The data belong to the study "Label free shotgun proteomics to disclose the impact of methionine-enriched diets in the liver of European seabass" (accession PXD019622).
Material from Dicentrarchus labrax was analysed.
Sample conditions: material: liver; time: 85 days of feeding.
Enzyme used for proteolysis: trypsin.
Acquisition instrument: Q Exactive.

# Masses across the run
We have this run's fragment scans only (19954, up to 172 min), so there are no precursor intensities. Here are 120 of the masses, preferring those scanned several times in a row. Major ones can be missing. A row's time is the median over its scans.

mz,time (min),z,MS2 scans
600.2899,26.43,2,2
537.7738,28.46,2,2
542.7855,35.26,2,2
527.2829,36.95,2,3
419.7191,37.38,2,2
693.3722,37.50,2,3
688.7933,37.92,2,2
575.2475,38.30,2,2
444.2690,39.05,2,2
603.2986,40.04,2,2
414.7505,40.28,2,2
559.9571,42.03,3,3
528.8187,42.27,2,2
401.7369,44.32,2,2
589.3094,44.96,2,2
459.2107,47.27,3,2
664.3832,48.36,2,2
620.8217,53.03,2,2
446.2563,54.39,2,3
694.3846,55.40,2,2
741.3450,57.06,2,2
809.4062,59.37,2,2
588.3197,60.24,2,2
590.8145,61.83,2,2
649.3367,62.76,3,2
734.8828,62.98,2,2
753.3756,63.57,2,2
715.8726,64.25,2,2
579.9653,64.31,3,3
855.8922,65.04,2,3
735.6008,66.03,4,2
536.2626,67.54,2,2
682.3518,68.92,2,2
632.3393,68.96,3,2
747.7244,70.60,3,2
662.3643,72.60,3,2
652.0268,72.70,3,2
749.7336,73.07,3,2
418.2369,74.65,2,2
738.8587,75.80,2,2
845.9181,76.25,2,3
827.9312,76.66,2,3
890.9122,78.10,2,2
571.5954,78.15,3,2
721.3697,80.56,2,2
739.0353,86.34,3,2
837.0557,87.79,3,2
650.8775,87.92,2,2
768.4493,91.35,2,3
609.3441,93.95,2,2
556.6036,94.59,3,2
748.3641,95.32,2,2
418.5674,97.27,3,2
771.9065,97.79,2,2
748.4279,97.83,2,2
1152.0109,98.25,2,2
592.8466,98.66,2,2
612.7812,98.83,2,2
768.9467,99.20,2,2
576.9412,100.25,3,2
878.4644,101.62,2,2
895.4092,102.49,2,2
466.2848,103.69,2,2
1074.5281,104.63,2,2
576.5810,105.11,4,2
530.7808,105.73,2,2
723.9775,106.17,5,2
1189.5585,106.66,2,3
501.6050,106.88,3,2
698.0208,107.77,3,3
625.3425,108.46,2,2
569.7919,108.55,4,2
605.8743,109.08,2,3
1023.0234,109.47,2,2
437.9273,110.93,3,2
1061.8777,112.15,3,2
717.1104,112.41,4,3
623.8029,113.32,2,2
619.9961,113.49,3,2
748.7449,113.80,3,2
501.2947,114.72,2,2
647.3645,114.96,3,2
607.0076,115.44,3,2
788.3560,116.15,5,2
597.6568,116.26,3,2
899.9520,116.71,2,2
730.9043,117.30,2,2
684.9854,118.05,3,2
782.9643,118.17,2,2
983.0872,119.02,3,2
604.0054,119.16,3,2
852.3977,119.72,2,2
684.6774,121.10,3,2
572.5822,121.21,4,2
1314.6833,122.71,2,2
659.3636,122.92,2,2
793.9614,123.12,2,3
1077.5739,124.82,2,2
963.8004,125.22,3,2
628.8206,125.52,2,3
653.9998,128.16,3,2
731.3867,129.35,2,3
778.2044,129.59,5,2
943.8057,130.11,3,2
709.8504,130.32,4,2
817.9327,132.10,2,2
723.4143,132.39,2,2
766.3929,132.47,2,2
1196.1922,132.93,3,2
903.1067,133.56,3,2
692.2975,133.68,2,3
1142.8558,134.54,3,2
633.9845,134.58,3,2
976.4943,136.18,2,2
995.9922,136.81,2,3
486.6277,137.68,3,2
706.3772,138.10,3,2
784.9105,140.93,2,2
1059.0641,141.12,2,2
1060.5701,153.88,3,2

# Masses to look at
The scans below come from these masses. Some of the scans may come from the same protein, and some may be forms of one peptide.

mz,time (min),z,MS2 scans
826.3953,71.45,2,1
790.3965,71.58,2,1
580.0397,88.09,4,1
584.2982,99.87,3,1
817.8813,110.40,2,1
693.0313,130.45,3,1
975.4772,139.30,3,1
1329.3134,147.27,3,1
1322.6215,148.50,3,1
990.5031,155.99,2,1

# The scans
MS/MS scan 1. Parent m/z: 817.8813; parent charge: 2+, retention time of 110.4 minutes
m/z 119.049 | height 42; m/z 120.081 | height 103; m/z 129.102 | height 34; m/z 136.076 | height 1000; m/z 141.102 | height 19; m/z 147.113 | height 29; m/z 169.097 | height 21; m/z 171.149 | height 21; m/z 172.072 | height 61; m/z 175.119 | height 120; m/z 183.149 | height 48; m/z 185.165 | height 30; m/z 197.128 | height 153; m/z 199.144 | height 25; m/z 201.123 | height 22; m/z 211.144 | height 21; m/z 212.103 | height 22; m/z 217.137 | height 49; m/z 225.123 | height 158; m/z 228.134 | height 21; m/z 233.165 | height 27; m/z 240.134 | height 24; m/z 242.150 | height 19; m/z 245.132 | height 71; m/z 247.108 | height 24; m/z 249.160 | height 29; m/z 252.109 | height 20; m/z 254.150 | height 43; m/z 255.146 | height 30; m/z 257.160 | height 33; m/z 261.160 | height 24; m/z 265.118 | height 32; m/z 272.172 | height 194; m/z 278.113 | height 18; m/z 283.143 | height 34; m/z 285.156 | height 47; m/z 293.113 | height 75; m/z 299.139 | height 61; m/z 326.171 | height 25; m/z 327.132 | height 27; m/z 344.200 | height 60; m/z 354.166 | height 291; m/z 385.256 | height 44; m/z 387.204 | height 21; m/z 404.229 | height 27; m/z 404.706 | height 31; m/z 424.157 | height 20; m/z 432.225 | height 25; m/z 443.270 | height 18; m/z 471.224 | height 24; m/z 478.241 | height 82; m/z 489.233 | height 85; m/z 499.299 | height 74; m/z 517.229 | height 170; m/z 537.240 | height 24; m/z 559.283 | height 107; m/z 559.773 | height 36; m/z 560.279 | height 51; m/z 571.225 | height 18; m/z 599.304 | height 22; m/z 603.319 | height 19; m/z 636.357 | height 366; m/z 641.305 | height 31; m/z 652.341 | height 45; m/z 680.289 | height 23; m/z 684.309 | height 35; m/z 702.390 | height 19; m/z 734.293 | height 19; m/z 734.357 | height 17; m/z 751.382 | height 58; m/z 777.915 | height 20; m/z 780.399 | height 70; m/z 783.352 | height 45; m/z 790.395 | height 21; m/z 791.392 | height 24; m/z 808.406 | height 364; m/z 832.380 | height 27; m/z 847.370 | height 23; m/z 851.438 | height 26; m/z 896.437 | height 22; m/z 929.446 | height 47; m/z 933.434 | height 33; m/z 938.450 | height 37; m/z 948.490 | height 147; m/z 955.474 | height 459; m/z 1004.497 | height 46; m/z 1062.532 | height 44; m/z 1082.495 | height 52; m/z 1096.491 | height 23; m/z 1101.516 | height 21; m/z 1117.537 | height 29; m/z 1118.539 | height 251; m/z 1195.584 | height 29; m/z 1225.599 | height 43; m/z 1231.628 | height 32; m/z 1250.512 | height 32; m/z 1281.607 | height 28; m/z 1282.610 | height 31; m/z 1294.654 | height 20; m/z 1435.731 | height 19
Best hit: [-17.0265]-QIEYYFGDHNLPR, probability 0.99
From: Small RNA binding exonuclease protection factor La (ssb, A0A8C4IQ95)
Identified fragments:
136.076	imm(Y)
955.474	y(8)
636.357	y(5)
808.406	y(7)
354.166	b(3)
1118.539	y(9)
272.172	y(2)
517.229	b(4)
225.123	b(2)
197.128	a(2)
175.119	y(1)
120.081	imm(F)
489.233	a(4)
478.241	y(8)++
293.113	int. EY
499.299	y(4)
299.139	int. YY-CO
751.382	y(6)
183.149	int. LP-CO
385.256	y(3)
938.450	y(8)-NH3
559.773	y(9)++
1250.512	b(10)
265.118	int. EY-CO
1282.610	y(10) M+1
404.706	y(7)++
641.305	y(10)++
255.146	y(2)-NH3
1281.607	y(10)
327.132	int. YY
326.171	a(3)
680.289	b(5)
1101.516	y(9)-NH3
790.395	y(7)-H2O
211.144	int. LP
228.134	int. NL
252.109	int. HN
424.157	int. GDHN
734.357	y(6)-NH3

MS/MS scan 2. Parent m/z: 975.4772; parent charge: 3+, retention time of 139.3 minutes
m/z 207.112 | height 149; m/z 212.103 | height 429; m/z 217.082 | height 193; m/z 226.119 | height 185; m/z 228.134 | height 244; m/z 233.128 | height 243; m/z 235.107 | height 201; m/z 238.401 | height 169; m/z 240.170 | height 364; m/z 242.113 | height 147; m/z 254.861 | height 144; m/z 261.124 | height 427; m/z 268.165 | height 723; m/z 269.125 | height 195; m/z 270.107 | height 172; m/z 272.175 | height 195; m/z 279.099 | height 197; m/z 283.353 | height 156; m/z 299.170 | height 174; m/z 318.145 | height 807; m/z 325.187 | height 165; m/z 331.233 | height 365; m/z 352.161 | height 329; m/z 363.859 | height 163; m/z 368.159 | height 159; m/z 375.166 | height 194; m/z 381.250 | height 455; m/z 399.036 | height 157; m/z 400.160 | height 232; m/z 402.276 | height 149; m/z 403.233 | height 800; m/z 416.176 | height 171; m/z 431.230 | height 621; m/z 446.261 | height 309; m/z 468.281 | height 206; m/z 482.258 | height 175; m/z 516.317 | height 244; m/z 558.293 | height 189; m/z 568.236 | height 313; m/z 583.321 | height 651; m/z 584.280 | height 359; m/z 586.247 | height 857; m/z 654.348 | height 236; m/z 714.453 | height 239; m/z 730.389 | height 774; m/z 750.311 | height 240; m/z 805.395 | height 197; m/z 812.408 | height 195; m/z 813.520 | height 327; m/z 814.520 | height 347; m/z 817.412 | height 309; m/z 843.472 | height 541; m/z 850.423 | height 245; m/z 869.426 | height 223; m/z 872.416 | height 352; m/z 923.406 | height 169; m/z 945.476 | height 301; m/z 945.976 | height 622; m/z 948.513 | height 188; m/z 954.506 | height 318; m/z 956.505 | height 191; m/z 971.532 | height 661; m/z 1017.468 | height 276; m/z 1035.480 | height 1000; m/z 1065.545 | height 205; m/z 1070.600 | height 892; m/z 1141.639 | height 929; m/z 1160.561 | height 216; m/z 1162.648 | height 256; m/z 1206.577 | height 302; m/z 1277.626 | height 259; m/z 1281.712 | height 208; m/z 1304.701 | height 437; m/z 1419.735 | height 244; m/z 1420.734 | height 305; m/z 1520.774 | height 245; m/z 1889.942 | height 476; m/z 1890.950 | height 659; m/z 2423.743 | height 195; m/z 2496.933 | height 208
Best hit: YPGIISADSMPGGGTTDYAVQIFHDAIK, probability 0.99
From: L-threonine 3-dehydrogenase, mitochondrial (tdh, A0A8P4K1G0)
Identified fragments:
1035.480	b(10)
1141.639	y(10)
1070.600	y(9)
318.145	b(3)
403.233	a(4)
730.389	y(6)
268.165	int. PGI
971.532	y(8)
1890.950	y(18) M+1
583.321	y(5)
945.976	y(18)++ M+1
431.230	b(4)
843.472	y(7)
1889.942	y(18)
381.250	int. PGII
1304.701	y(11)
212.103	int. PGG
261.124	b(2)
331.233	y(3)
954.506	y(8)-NH3
446.261	y(4)
817.412	b(8)
1420.734	y(12) M+1
945.476	y(18)++
1017.468	b(10)-H2O
1520.774	y(13)
228.134	int. VQ
1419.735	y(12)
233.128	a(2)
400.160	int. FHD
468.281	int. PGIIS
235.107	int. YA
279.099	int. DY
269.125	int. PGGG
217.082	int. TD
299.170	int. AVQ
207.112	int. YA-CO

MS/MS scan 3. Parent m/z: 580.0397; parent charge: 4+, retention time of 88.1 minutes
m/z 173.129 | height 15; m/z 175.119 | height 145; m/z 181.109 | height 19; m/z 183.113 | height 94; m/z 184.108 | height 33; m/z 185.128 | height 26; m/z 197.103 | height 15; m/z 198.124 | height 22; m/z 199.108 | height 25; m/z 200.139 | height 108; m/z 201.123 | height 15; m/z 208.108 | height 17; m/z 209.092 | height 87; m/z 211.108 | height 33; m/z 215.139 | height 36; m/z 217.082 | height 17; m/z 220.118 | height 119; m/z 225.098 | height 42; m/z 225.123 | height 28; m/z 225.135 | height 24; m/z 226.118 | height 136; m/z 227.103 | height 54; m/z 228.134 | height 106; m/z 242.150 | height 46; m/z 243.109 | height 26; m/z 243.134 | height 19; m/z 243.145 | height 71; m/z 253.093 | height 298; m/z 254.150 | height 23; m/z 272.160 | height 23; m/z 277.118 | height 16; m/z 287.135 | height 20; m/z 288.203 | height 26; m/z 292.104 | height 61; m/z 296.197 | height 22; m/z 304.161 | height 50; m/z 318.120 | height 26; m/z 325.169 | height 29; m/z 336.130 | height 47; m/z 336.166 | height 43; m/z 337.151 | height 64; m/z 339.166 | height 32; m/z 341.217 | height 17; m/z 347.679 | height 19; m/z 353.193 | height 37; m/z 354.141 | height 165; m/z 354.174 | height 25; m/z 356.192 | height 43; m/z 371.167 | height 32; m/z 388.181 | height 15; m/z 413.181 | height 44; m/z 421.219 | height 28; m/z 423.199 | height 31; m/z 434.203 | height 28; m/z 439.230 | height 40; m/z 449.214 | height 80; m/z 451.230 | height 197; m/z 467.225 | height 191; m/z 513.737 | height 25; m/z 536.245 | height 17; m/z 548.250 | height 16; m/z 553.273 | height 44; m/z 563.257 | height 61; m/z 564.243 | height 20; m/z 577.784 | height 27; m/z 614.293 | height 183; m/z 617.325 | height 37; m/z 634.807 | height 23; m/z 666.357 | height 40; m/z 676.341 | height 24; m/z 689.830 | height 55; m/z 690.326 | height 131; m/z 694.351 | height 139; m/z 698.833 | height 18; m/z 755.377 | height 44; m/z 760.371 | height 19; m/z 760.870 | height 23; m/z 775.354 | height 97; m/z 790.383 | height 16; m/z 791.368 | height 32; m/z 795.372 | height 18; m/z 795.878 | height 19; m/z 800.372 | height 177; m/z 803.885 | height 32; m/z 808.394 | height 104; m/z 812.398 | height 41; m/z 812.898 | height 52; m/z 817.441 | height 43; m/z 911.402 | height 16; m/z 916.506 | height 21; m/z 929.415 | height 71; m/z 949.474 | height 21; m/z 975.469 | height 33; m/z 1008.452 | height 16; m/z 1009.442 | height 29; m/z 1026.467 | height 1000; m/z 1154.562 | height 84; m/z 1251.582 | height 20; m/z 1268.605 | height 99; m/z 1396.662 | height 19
Best hit: HDTININLQNKPEWYFER, probability 0.99
From: Glutathione S-transferase omega (LOC127349731, A0A8C4HHN9)
Identified fragments:
1026.467	y(7)
253.093	b(2)
451.230	y(3)
467.225	b(4)
614.293	y(4)
800.372	y(5)
354.141	b(3)
175.119	y(1)
694.351	b(6)
226.118	y(3)++
690.326	y(10)-NH3++
200.139	int. IN-CO
228.134	int. IN
808.394	b(7)
1268.605	y(9)
209.092	int. PE-H2O
1154.562	y(8)
449.214	b(4)-H2O
243.145	int. NK
929.415	y(6)
563.257	b(5)-H2O
689.830	y(10)-H2O++
227.103	int. PE
812.898	y(12)++ M+1
304.161	y(2)
336.130	b(3)-H2O
242.150	int. LQ
755.377	y(11)++
413.181	int. PEW
356.192	int. NLQ
225.098	a(2)
812.398	y(12)++
666.357	a(6)
439.230	a(4)
215.139	int. TI
339.166	b(6)-NH3++
791.368	b(7)-NH3
803.885	y(12)-NH3++
1009.442	y(7)-NH3
434.203	y(3)-NH3
577.784	y(8)++
243.109	int. QN
199.108	int. PE-CO
513.737	y(7)++
676.341	b(6)-H2O
634.807	y(9)++
564.243	b(5)-NH3
1251.582	y(9)-NH3
287.135	y(2)-NH3
347.679	b(6)++
1396.662	y(10)
698.833	y(10)++
217.082	int. DT
341.217	int. INI
911.402	y(6)-H2O
790.383	b(7)-H2O
277.118	int. FE
1008.452	y(7)-H2O

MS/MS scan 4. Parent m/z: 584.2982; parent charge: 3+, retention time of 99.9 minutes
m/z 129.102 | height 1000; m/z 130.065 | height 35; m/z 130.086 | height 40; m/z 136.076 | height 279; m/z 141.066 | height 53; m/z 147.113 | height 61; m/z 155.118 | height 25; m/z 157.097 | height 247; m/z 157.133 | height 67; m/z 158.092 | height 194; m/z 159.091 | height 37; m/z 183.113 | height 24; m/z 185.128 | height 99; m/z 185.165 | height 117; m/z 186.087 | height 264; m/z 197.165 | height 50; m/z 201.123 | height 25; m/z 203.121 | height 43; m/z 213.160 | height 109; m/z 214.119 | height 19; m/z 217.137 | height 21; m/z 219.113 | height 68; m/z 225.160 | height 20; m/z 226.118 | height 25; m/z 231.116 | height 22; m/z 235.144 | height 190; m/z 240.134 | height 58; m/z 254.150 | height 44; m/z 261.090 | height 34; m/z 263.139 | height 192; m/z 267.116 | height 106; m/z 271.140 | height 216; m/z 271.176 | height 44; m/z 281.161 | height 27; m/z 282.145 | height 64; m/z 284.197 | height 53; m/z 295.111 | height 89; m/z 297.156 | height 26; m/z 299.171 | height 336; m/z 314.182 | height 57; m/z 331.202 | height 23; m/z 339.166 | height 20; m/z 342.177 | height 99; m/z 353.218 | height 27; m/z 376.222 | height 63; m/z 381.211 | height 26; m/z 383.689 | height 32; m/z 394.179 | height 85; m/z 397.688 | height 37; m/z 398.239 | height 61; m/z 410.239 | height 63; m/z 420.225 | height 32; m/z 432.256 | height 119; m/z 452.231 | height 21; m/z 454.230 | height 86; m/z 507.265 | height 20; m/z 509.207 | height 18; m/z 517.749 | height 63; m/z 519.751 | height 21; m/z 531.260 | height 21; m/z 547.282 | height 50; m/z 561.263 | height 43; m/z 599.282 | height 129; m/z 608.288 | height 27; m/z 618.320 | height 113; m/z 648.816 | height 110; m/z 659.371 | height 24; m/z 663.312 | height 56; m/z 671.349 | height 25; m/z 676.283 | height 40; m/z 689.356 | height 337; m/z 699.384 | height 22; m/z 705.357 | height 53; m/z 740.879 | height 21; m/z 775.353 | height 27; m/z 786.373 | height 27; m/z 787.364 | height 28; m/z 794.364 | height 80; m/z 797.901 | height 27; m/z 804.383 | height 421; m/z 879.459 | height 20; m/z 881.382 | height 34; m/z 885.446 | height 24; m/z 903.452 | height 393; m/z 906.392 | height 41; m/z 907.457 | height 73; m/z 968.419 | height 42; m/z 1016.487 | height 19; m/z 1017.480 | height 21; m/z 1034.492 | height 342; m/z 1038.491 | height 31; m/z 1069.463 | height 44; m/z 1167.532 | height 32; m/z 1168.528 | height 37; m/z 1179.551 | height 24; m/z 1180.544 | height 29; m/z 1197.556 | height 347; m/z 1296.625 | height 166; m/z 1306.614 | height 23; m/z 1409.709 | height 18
Best hit: GVNAIVYMVDAADREK, probability 0.99
From: ADP-ribosylation factor-like protein 8B (ARL8B, E6ZFP0)
Identified fragments:
129.102	a(2)
804.383	y(7)
903.452	y(8)
1197.556	y(10)
1034.492	y(9)
689.356	y(6)
299.171	int. NAI
136.076	imm(Y)
186.087	int. NA
157.097	b(2)
271.140	b(3)
158.092	int. NA-CO
263.139	int. VY
235.144	int. VY-CO
1296.625	y(11)
599.282	y(10)++
432.256	y(3)
185.165	int. IV-CO
618.320	y(5)
648.816	y(11)++
213.160	int. IV
267.116	int. YM-CO
342.177	b(4)
185.128	int. AI
295.111	int. YM
394.179	y(7)-NH3++
157.133	int. AI-CO
517.749	y(9)++
376.222	int. IVY
398.239	int. VNAI
147.113	y(1)
314.182	a(4)
705.357	y(12)++
284.197	int. AIV
547.282	y(4)
203.121	int. MV-CO
130.086	y(1)-NH3
1180.544	y(10)-H2O M+1
787.364	y(7)-NH3
786.373	y(7)-H2O
797.901	y(14)++
671.349	y(6)-H2O
885.446	y(8)-H2O
1179.551	y(10)-H2O
231.116	int. MV
699.384	b(7)-H2O
452.231	y(8)++
740.879	y(13)++
507.265	int. IVYM
214.119	int. VN
1016.487	y(9)-H2O
509.207	int. YMVD
1409.709	y(12)

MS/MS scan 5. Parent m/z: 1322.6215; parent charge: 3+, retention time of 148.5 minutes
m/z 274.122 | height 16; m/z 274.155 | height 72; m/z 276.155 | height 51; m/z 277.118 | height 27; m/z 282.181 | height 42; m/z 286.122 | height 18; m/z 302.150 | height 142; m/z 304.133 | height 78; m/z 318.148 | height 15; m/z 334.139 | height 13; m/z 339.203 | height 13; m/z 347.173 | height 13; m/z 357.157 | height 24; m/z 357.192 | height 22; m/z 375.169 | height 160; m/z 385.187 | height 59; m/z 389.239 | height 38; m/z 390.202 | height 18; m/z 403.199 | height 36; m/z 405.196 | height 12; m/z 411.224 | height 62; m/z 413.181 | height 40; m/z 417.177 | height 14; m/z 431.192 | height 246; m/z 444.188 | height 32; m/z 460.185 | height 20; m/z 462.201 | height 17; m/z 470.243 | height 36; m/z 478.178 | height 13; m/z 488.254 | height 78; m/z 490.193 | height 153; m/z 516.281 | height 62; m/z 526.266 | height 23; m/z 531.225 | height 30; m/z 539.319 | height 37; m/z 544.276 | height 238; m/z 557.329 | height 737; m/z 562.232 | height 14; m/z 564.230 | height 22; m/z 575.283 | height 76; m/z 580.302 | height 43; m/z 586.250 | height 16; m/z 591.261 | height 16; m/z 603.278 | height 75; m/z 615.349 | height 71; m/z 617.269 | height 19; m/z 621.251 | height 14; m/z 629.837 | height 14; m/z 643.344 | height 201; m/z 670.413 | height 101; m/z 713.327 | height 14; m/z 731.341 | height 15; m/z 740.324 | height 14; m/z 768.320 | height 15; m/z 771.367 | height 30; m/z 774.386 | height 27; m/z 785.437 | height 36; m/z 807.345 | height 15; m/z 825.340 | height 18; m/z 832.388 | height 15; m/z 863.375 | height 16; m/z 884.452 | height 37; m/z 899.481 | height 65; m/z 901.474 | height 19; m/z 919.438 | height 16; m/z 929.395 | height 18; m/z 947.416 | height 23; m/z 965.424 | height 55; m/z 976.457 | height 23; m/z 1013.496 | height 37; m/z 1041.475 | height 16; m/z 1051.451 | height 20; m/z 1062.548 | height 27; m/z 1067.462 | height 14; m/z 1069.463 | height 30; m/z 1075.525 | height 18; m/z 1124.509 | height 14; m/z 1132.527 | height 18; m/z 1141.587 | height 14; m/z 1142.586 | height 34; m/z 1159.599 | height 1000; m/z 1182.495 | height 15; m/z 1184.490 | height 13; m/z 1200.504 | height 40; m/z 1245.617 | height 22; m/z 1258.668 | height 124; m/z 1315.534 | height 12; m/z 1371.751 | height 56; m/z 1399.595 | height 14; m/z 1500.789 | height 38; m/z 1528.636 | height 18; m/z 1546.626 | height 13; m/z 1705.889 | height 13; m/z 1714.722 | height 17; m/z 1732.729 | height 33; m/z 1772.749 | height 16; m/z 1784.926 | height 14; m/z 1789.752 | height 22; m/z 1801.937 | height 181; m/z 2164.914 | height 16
Best hit: TMAAISSSTDPSSYEGFGPFMPGFELVPYNDIPALEK, probability 0.99
From: Ornithine aminotransferase (oat, A0A8C4DZL8)
Identified fragments:
1159.599	y(10)
557.329	y(5)
431.192	int. PGFE
544.276	int. PGFEL
643.344	int. PGFELV
1801.937	y(16)
375.169	b(4)
490.193	int. PYND
302.150	int. FGP
1258.668	y(11)
670.413	y(6)
304.133	b(3)
488.254	b(5)
575.283	b(6)
603.278	int. PYNDI
899.481	y(8)
411.224	int. PALE
1371.751	y(12)
965.424	b(10)
276.155	y(2)
580.302	y(10)++
282.181	int. IPA
1500.789	y(13)
389.239	y(3)
539.319	y(5)-H2O
785.437	y(7)
470.243	b(5)-H2O
1732.729	b(17)
1062.548	y(9)
277.118	int. FE
357.157	b(4)-H2O
947.416	b(10)-H2O
564.230	int. PSSYE
1789.752	b(18)
901.474	y(16)++
1528.636	b(15)
390.202	int. FEL
286.122	b(3)-H2O
1714.722	b(17)-H2O
2164.914	b(21)
274.122	int. MAA
832.388	b(9)-H2O
731.341	b(8)-H2O
1399.595	b(14)
621.251	int. PSSYEG
629.837	y(11)++
1141.587	y(10)-H2O
334.139	int. EGF
347.173	a(4)

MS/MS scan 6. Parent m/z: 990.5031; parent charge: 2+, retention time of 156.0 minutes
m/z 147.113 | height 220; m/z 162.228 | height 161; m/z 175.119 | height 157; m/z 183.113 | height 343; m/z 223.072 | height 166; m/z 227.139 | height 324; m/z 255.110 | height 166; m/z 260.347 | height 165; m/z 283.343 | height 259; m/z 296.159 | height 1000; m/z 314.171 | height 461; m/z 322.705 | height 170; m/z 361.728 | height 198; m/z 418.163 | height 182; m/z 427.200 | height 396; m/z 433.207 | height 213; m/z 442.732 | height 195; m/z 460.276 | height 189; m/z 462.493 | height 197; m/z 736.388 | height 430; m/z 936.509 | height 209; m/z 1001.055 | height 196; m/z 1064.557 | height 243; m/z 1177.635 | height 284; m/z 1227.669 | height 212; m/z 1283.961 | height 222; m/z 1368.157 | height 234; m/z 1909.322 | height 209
Best hit: [+42.0106]-ALSMETQLQSIFEDVVK, probability 0.99
From: Mediator of RNA polymerase II transcription subunit 23 (med23, A0A8C4ECB2)
Identified fragments:
296.159	b(3)-H2O
314.171	b(3)
736.388	y(6)
427.200	b(4)-H2O
227.139	b(2)
1064.557	y(9)
147.113	y(1)
936.509	y(8)
460.276	y(4)

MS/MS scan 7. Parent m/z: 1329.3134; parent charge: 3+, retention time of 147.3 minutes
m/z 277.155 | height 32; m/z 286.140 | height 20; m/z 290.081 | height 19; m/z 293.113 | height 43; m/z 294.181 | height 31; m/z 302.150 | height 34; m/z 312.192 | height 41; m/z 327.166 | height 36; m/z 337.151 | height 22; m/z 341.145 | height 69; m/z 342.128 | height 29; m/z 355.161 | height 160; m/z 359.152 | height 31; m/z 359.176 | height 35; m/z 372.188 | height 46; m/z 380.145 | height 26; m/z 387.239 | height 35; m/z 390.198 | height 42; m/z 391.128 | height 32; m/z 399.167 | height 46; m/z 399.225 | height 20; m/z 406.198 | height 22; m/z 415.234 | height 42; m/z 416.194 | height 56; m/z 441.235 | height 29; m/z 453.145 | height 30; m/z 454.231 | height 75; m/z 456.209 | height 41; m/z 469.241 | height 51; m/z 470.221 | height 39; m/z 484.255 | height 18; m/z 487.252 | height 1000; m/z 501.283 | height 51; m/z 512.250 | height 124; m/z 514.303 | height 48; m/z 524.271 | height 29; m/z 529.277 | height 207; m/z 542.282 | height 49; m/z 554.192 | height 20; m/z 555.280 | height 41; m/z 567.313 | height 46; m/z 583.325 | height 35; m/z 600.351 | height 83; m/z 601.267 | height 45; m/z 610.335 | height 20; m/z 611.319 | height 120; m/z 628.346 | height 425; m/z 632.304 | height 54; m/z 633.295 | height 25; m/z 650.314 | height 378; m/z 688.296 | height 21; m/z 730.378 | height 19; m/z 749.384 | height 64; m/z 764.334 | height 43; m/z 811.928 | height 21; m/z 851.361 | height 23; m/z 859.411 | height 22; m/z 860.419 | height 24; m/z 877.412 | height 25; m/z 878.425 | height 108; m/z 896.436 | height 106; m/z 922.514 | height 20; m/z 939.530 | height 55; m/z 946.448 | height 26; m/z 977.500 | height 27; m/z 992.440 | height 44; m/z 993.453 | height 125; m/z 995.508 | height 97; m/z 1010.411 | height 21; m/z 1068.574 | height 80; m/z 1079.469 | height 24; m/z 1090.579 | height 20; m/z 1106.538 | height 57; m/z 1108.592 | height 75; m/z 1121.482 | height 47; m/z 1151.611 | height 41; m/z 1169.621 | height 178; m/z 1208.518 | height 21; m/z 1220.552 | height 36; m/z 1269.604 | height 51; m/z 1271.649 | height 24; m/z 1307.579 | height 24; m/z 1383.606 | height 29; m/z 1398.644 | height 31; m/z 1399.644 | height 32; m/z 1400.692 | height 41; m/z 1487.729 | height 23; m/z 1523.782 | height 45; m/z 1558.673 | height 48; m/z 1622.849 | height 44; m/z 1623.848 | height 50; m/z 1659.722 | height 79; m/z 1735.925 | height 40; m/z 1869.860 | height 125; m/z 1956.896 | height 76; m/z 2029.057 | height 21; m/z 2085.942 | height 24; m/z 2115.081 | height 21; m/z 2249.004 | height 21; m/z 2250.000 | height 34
Best hit: NPFGLVPTLETPAGEVIYESPITC[+57.0215]EYLDEVYPENK with an M+2 precursor, probability 0.99
From: Glutathione S-transferase omega (LOC127349731, A0A8C4HHN9)
Identified fragments:
487.252	y(4)
628.346	b(6)
650.314	y(5)
529.277	b(5)
1169.621	b(11)
355.161	int. PAGE
1869.860	y(15)
993.453	y(8)
512.250	b(5)-NH3
611.319	b(6)-NH3
878.425	y(7)
600.351	a(6)
1068.574	b(10)
1659.722	y(13)
1956.896	y(16)
454.231	int. PAGEV
341.145	int. PEN
749.384	y(6)
1106.538	y(9)
416.194	b(4)
939.530	b(9)
632.304	y(5)-H2O
469.241	y(4)-H2O
1269.604	y(10)
501.283	a(5)
1623.848	b(16) M+1
542.282	int. PTLET
1558.673	y(12)
514.303	int. PFGLV
399.167	b(4)-NH3
567.313	int. PAGEVI
372.188	y(3)-H2O
601.267	int. PITC[+57.0215]E
1523.782	b(15)
1622.849	b(16)
764.334	int. PITC[+57.0215]EY
293.113	int. YE
415.234	int. PFGL
390.198	y(3)
312.192	int. PTL
1151.611	b(11)-H2O
1735.925	b(17)
470.221	y(4)-NH3
327.166	int. TPAG
359.176	b(3)
302.150	int. PFG
2250.000	y(18) M+1
1399.644	y(24)-NH3++
391.128	int. TC[+57.0215]E
277.155	int. IY
1398.644	y(11)
294.181	int. PTL-H2O
453.145	int. C[+57.0215]EY
441.235	int. PTLE
380.145	int. YES
633.295	y(5)-NH3
860.419	y(7)-H2O
2085.942	y(17)
406.198	int. IYE
2249.004	y(18)
2115.081	b(20)
554.192	int. TC[+57.0215]EY
286.140	int. GEV
610.335	b(6)-H2O
399.225	int. GEVI
290.081	int. C[+57.0215]E

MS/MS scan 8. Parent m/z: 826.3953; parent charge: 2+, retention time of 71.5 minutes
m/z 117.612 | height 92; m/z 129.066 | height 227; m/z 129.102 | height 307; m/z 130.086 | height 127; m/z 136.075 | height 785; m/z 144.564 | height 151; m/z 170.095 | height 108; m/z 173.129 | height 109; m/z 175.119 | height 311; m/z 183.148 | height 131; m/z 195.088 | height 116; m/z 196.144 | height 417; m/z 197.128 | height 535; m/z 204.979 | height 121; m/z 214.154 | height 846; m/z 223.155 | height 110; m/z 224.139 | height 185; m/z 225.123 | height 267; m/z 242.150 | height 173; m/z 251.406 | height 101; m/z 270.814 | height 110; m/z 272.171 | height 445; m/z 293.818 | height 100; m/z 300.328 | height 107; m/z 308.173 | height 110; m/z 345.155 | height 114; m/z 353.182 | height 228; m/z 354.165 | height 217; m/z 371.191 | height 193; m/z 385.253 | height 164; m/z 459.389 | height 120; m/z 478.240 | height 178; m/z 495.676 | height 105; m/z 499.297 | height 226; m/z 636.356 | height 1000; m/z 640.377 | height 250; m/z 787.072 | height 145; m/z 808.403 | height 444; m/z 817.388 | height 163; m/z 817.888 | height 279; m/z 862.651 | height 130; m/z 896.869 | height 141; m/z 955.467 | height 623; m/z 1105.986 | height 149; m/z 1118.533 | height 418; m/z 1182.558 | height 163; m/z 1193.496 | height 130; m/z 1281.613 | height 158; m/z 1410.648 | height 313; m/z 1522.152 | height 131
Against scan 1, the neutral mass is about 17.03 Da heavier. The peaks in common include scan 1's y(2), y(3), y(4), y(5), y(7), y(8), y(8)++ and y(9). Shifted by that mass: that scan's b(2) to 242.150, b(3) to 371.191.
Best hit: QIEYYFGDHNLPR, probability 0.99
From: Small RNA binding exonuclease protection factor La (ssb, A0A8C4IQ95)
Identified fragments:
636.356	y(5)
214.154	a(2)
136.075	imm(Y)
955.467	y(8)
272.171	y(2)
808.403	y(7)
1118.533	y(9)
1410.648	y(11)
175.119	y(1)
817.888	p-NH3++
225.123	b(2)-NH3
353.182	b(3)-H2O
499.297	y(4)
354.165	b(3)-NH3
371.191	b(3)
224.139	b(2)-H2O
478.240	y(8)++
242.150	b(2)
385.253	y(3)
817.388	p-H2O++

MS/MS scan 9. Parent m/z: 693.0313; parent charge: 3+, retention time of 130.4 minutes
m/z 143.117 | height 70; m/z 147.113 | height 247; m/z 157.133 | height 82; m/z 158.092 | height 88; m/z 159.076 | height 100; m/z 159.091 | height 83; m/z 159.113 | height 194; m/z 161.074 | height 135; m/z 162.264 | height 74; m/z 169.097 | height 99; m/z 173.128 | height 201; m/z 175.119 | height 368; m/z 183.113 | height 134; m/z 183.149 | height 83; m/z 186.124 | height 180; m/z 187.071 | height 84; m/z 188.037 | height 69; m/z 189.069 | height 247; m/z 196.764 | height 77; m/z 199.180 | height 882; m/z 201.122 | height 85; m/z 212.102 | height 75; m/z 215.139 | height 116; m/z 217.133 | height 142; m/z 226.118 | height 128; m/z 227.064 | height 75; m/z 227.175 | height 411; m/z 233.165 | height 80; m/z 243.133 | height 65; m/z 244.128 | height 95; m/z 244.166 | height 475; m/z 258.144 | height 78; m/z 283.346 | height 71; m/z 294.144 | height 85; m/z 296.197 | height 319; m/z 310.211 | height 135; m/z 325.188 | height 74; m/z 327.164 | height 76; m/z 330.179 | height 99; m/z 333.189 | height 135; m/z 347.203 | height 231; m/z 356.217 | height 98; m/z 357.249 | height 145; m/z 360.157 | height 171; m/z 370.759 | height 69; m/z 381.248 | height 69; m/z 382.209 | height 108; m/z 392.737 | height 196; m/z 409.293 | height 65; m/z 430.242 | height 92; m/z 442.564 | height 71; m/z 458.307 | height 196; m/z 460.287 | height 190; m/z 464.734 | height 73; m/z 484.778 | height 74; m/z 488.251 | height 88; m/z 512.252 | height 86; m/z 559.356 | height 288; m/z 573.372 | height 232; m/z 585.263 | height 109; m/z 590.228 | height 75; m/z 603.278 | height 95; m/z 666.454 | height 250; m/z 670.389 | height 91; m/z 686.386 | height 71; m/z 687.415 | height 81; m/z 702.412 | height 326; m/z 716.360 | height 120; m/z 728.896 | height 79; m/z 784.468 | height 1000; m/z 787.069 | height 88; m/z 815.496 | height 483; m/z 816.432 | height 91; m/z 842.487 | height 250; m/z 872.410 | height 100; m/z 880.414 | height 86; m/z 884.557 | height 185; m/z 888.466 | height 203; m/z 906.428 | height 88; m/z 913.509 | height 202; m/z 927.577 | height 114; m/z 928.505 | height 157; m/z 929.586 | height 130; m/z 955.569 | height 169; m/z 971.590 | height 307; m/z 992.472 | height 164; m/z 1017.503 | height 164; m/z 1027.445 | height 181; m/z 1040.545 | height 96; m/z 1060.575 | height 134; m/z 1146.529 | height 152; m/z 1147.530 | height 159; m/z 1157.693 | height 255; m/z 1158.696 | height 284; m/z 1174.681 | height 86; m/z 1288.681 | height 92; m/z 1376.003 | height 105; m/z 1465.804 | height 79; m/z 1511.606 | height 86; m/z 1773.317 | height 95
Best hit: GMLPFDKDLFEPQTGLLR, probability 0.99
From: Mediator of RNA polymerase II transcription subunit 23 (med23, A0A8C4ECB2)
Identified fragments:
784.468	y(7)
175.119	y(1)
559.356	y(5)
189.069	b(2)
888.466	y(15)++
913.509	y(8)
392.737	y(7)++
458.307	y(4)
360.157	int. PFD
1017.503	b(9)
161.074	a(2)
1060.575	y(9)
716.360	int. PFDKDL
603.278	int. PFDKD
1288.681	y(11)
670.389	y(6)-NH3
488.251	int. PFDK
158.092	y(1)-NH3
687.415	y(6)
327.164	int. PQT

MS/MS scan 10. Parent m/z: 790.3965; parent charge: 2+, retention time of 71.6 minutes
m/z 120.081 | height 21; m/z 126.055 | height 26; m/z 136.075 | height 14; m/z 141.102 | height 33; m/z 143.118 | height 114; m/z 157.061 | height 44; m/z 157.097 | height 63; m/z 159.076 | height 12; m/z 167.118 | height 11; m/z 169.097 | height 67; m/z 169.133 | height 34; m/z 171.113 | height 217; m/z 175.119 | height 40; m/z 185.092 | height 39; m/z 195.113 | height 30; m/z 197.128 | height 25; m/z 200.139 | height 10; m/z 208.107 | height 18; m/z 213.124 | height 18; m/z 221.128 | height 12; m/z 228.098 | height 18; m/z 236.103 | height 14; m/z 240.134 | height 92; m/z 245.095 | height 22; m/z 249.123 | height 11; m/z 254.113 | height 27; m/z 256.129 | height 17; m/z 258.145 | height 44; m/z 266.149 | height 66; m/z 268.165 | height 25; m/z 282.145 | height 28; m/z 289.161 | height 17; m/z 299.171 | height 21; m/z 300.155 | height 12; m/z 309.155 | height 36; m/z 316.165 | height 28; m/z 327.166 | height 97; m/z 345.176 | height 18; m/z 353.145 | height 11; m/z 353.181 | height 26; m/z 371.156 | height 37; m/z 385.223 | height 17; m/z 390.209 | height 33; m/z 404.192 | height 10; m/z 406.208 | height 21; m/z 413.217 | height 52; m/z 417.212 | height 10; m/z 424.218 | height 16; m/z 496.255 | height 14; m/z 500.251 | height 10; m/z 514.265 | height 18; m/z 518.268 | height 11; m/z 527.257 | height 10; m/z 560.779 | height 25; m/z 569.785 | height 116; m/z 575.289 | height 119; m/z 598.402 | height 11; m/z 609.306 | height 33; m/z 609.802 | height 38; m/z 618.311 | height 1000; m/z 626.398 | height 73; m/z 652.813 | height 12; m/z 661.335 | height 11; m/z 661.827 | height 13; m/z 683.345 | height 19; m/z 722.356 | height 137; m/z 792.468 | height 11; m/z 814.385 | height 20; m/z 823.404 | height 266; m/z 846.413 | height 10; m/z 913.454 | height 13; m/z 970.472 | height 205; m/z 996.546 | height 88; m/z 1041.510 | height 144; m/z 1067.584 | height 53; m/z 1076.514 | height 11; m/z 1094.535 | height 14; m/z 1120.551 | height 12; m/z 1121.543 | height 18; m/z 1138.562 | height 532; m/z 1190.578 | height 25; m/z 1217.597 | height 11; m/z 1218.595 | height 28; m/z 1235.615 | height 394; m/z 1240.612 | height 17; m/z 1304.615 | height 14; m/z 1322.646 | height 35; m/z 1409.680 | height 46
Best hit: VASSPPAFTFGQTNR, probability 0.99
From: Eukaryotic translation elongation factor 1 gamma (eef1g, A0A8C4F435)
Identified fragments:
618.311	y(11)++
1138.562	y(10)
1235.615	y(11)
823.404	y(7)
171.113	b(2)
970.472	y(8)
1041.510	y(9)
722.356	y(6)
575.289	y(5)
569.785	y(10)++
143.118	a(2)
327.166	b(4)-H2O
240.134	b(3)-H2O
169.097	int. PA
266.149	int. PPA
157.097	int. SP-CO
1409.680	y(13)
258.145	b(3)
175.119	y(1)
185.092	int. SP
609.802	y(11)-NH3++
1322.646	y(12)
390.209	y(3)
609.306	y(11)-H2O++
141.102	int. PA-CO
195.113	int. PP
282.145	int. SPP
316.165	int. PAF
1218.595	y(11)-NH3
353.181	int. SPPA
560.779	y(10)-H2O++
1190.578	b(12)
120.081	imm(F)
514.265	int. PPAFT
1121.543	y(10)-NH3
345.176	b(4)
289.161	y(2)
424.218	b(5)-H2O
661.827	y(12)++
159.076	int. AS
1120.551	y(10)-H2O
221.128	int. FT-CO
1217.597	y(11)-H2O
661.335	int. PPAFTF
167.118	int. PP-CO
518.268	y(4)
249.123	int. FT
417.212	int. PAFT
Likely co-fragmented peptide: RVVISAPSADAPM[+15.9949]FVMGVNHEK (3+, m/z 791.07): y(3) 413.217, y(4) 527.257, b(6) 626.398, y(6) 683.345, y(7) 814.385, y(8) 913.454, b(10) 996.546, b(11) 1067.584, y(11) 1304.615

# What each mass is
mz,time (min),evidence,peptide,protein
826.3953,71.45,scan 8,QIEYYFGDHNLPR,ssb
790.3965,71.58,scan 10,VASSPPAFTFGQTNR,eef1g
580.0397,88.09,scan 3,HDTININLQNKPEWYFER,Glutathione S-transferase omega (A0A8C4HHN9)
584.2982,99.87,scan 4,GVNAIVYMVDAADREK,ARL8B
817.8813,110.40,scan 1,[-17.0265]-QIEYYFGDHNLPR,ssb
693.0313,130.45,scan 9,GMLPFDKDLFEPQTGLLR,med23
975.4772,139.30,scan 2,YPGIISADSMPGGGTTDYAVQIFHDAIK,tdh
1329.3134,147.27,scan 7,NPFGLVPTLETPAGEVIYESPITC[+57.0215]EYLDEVYPENK with an M+2 precursor,Glutathione S-transferase omega (A0A8C4HHN9)
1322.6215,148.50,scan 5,TMAAISSSTDPSSYEGFGPFMPGFELVPYNDIPALEK,oat
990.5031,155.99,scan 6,[+42.0106]-ALSMETQLQSIFEDVVK,med23

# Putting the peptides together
- Scans 3 and 7: 2 peptides of Glutathione S-transferase omega (LOC127349731, A0A8C4HHN9). These scans cover residues 47-99 of its 239 residues.
- Scans 6 and 9: 2 peptides of Mediator of RNA polymerase II transcription subunit 23 (med23, A0A8C4ECB2). These scans cover residues 2-18 and 258-275 of its 1396 residues.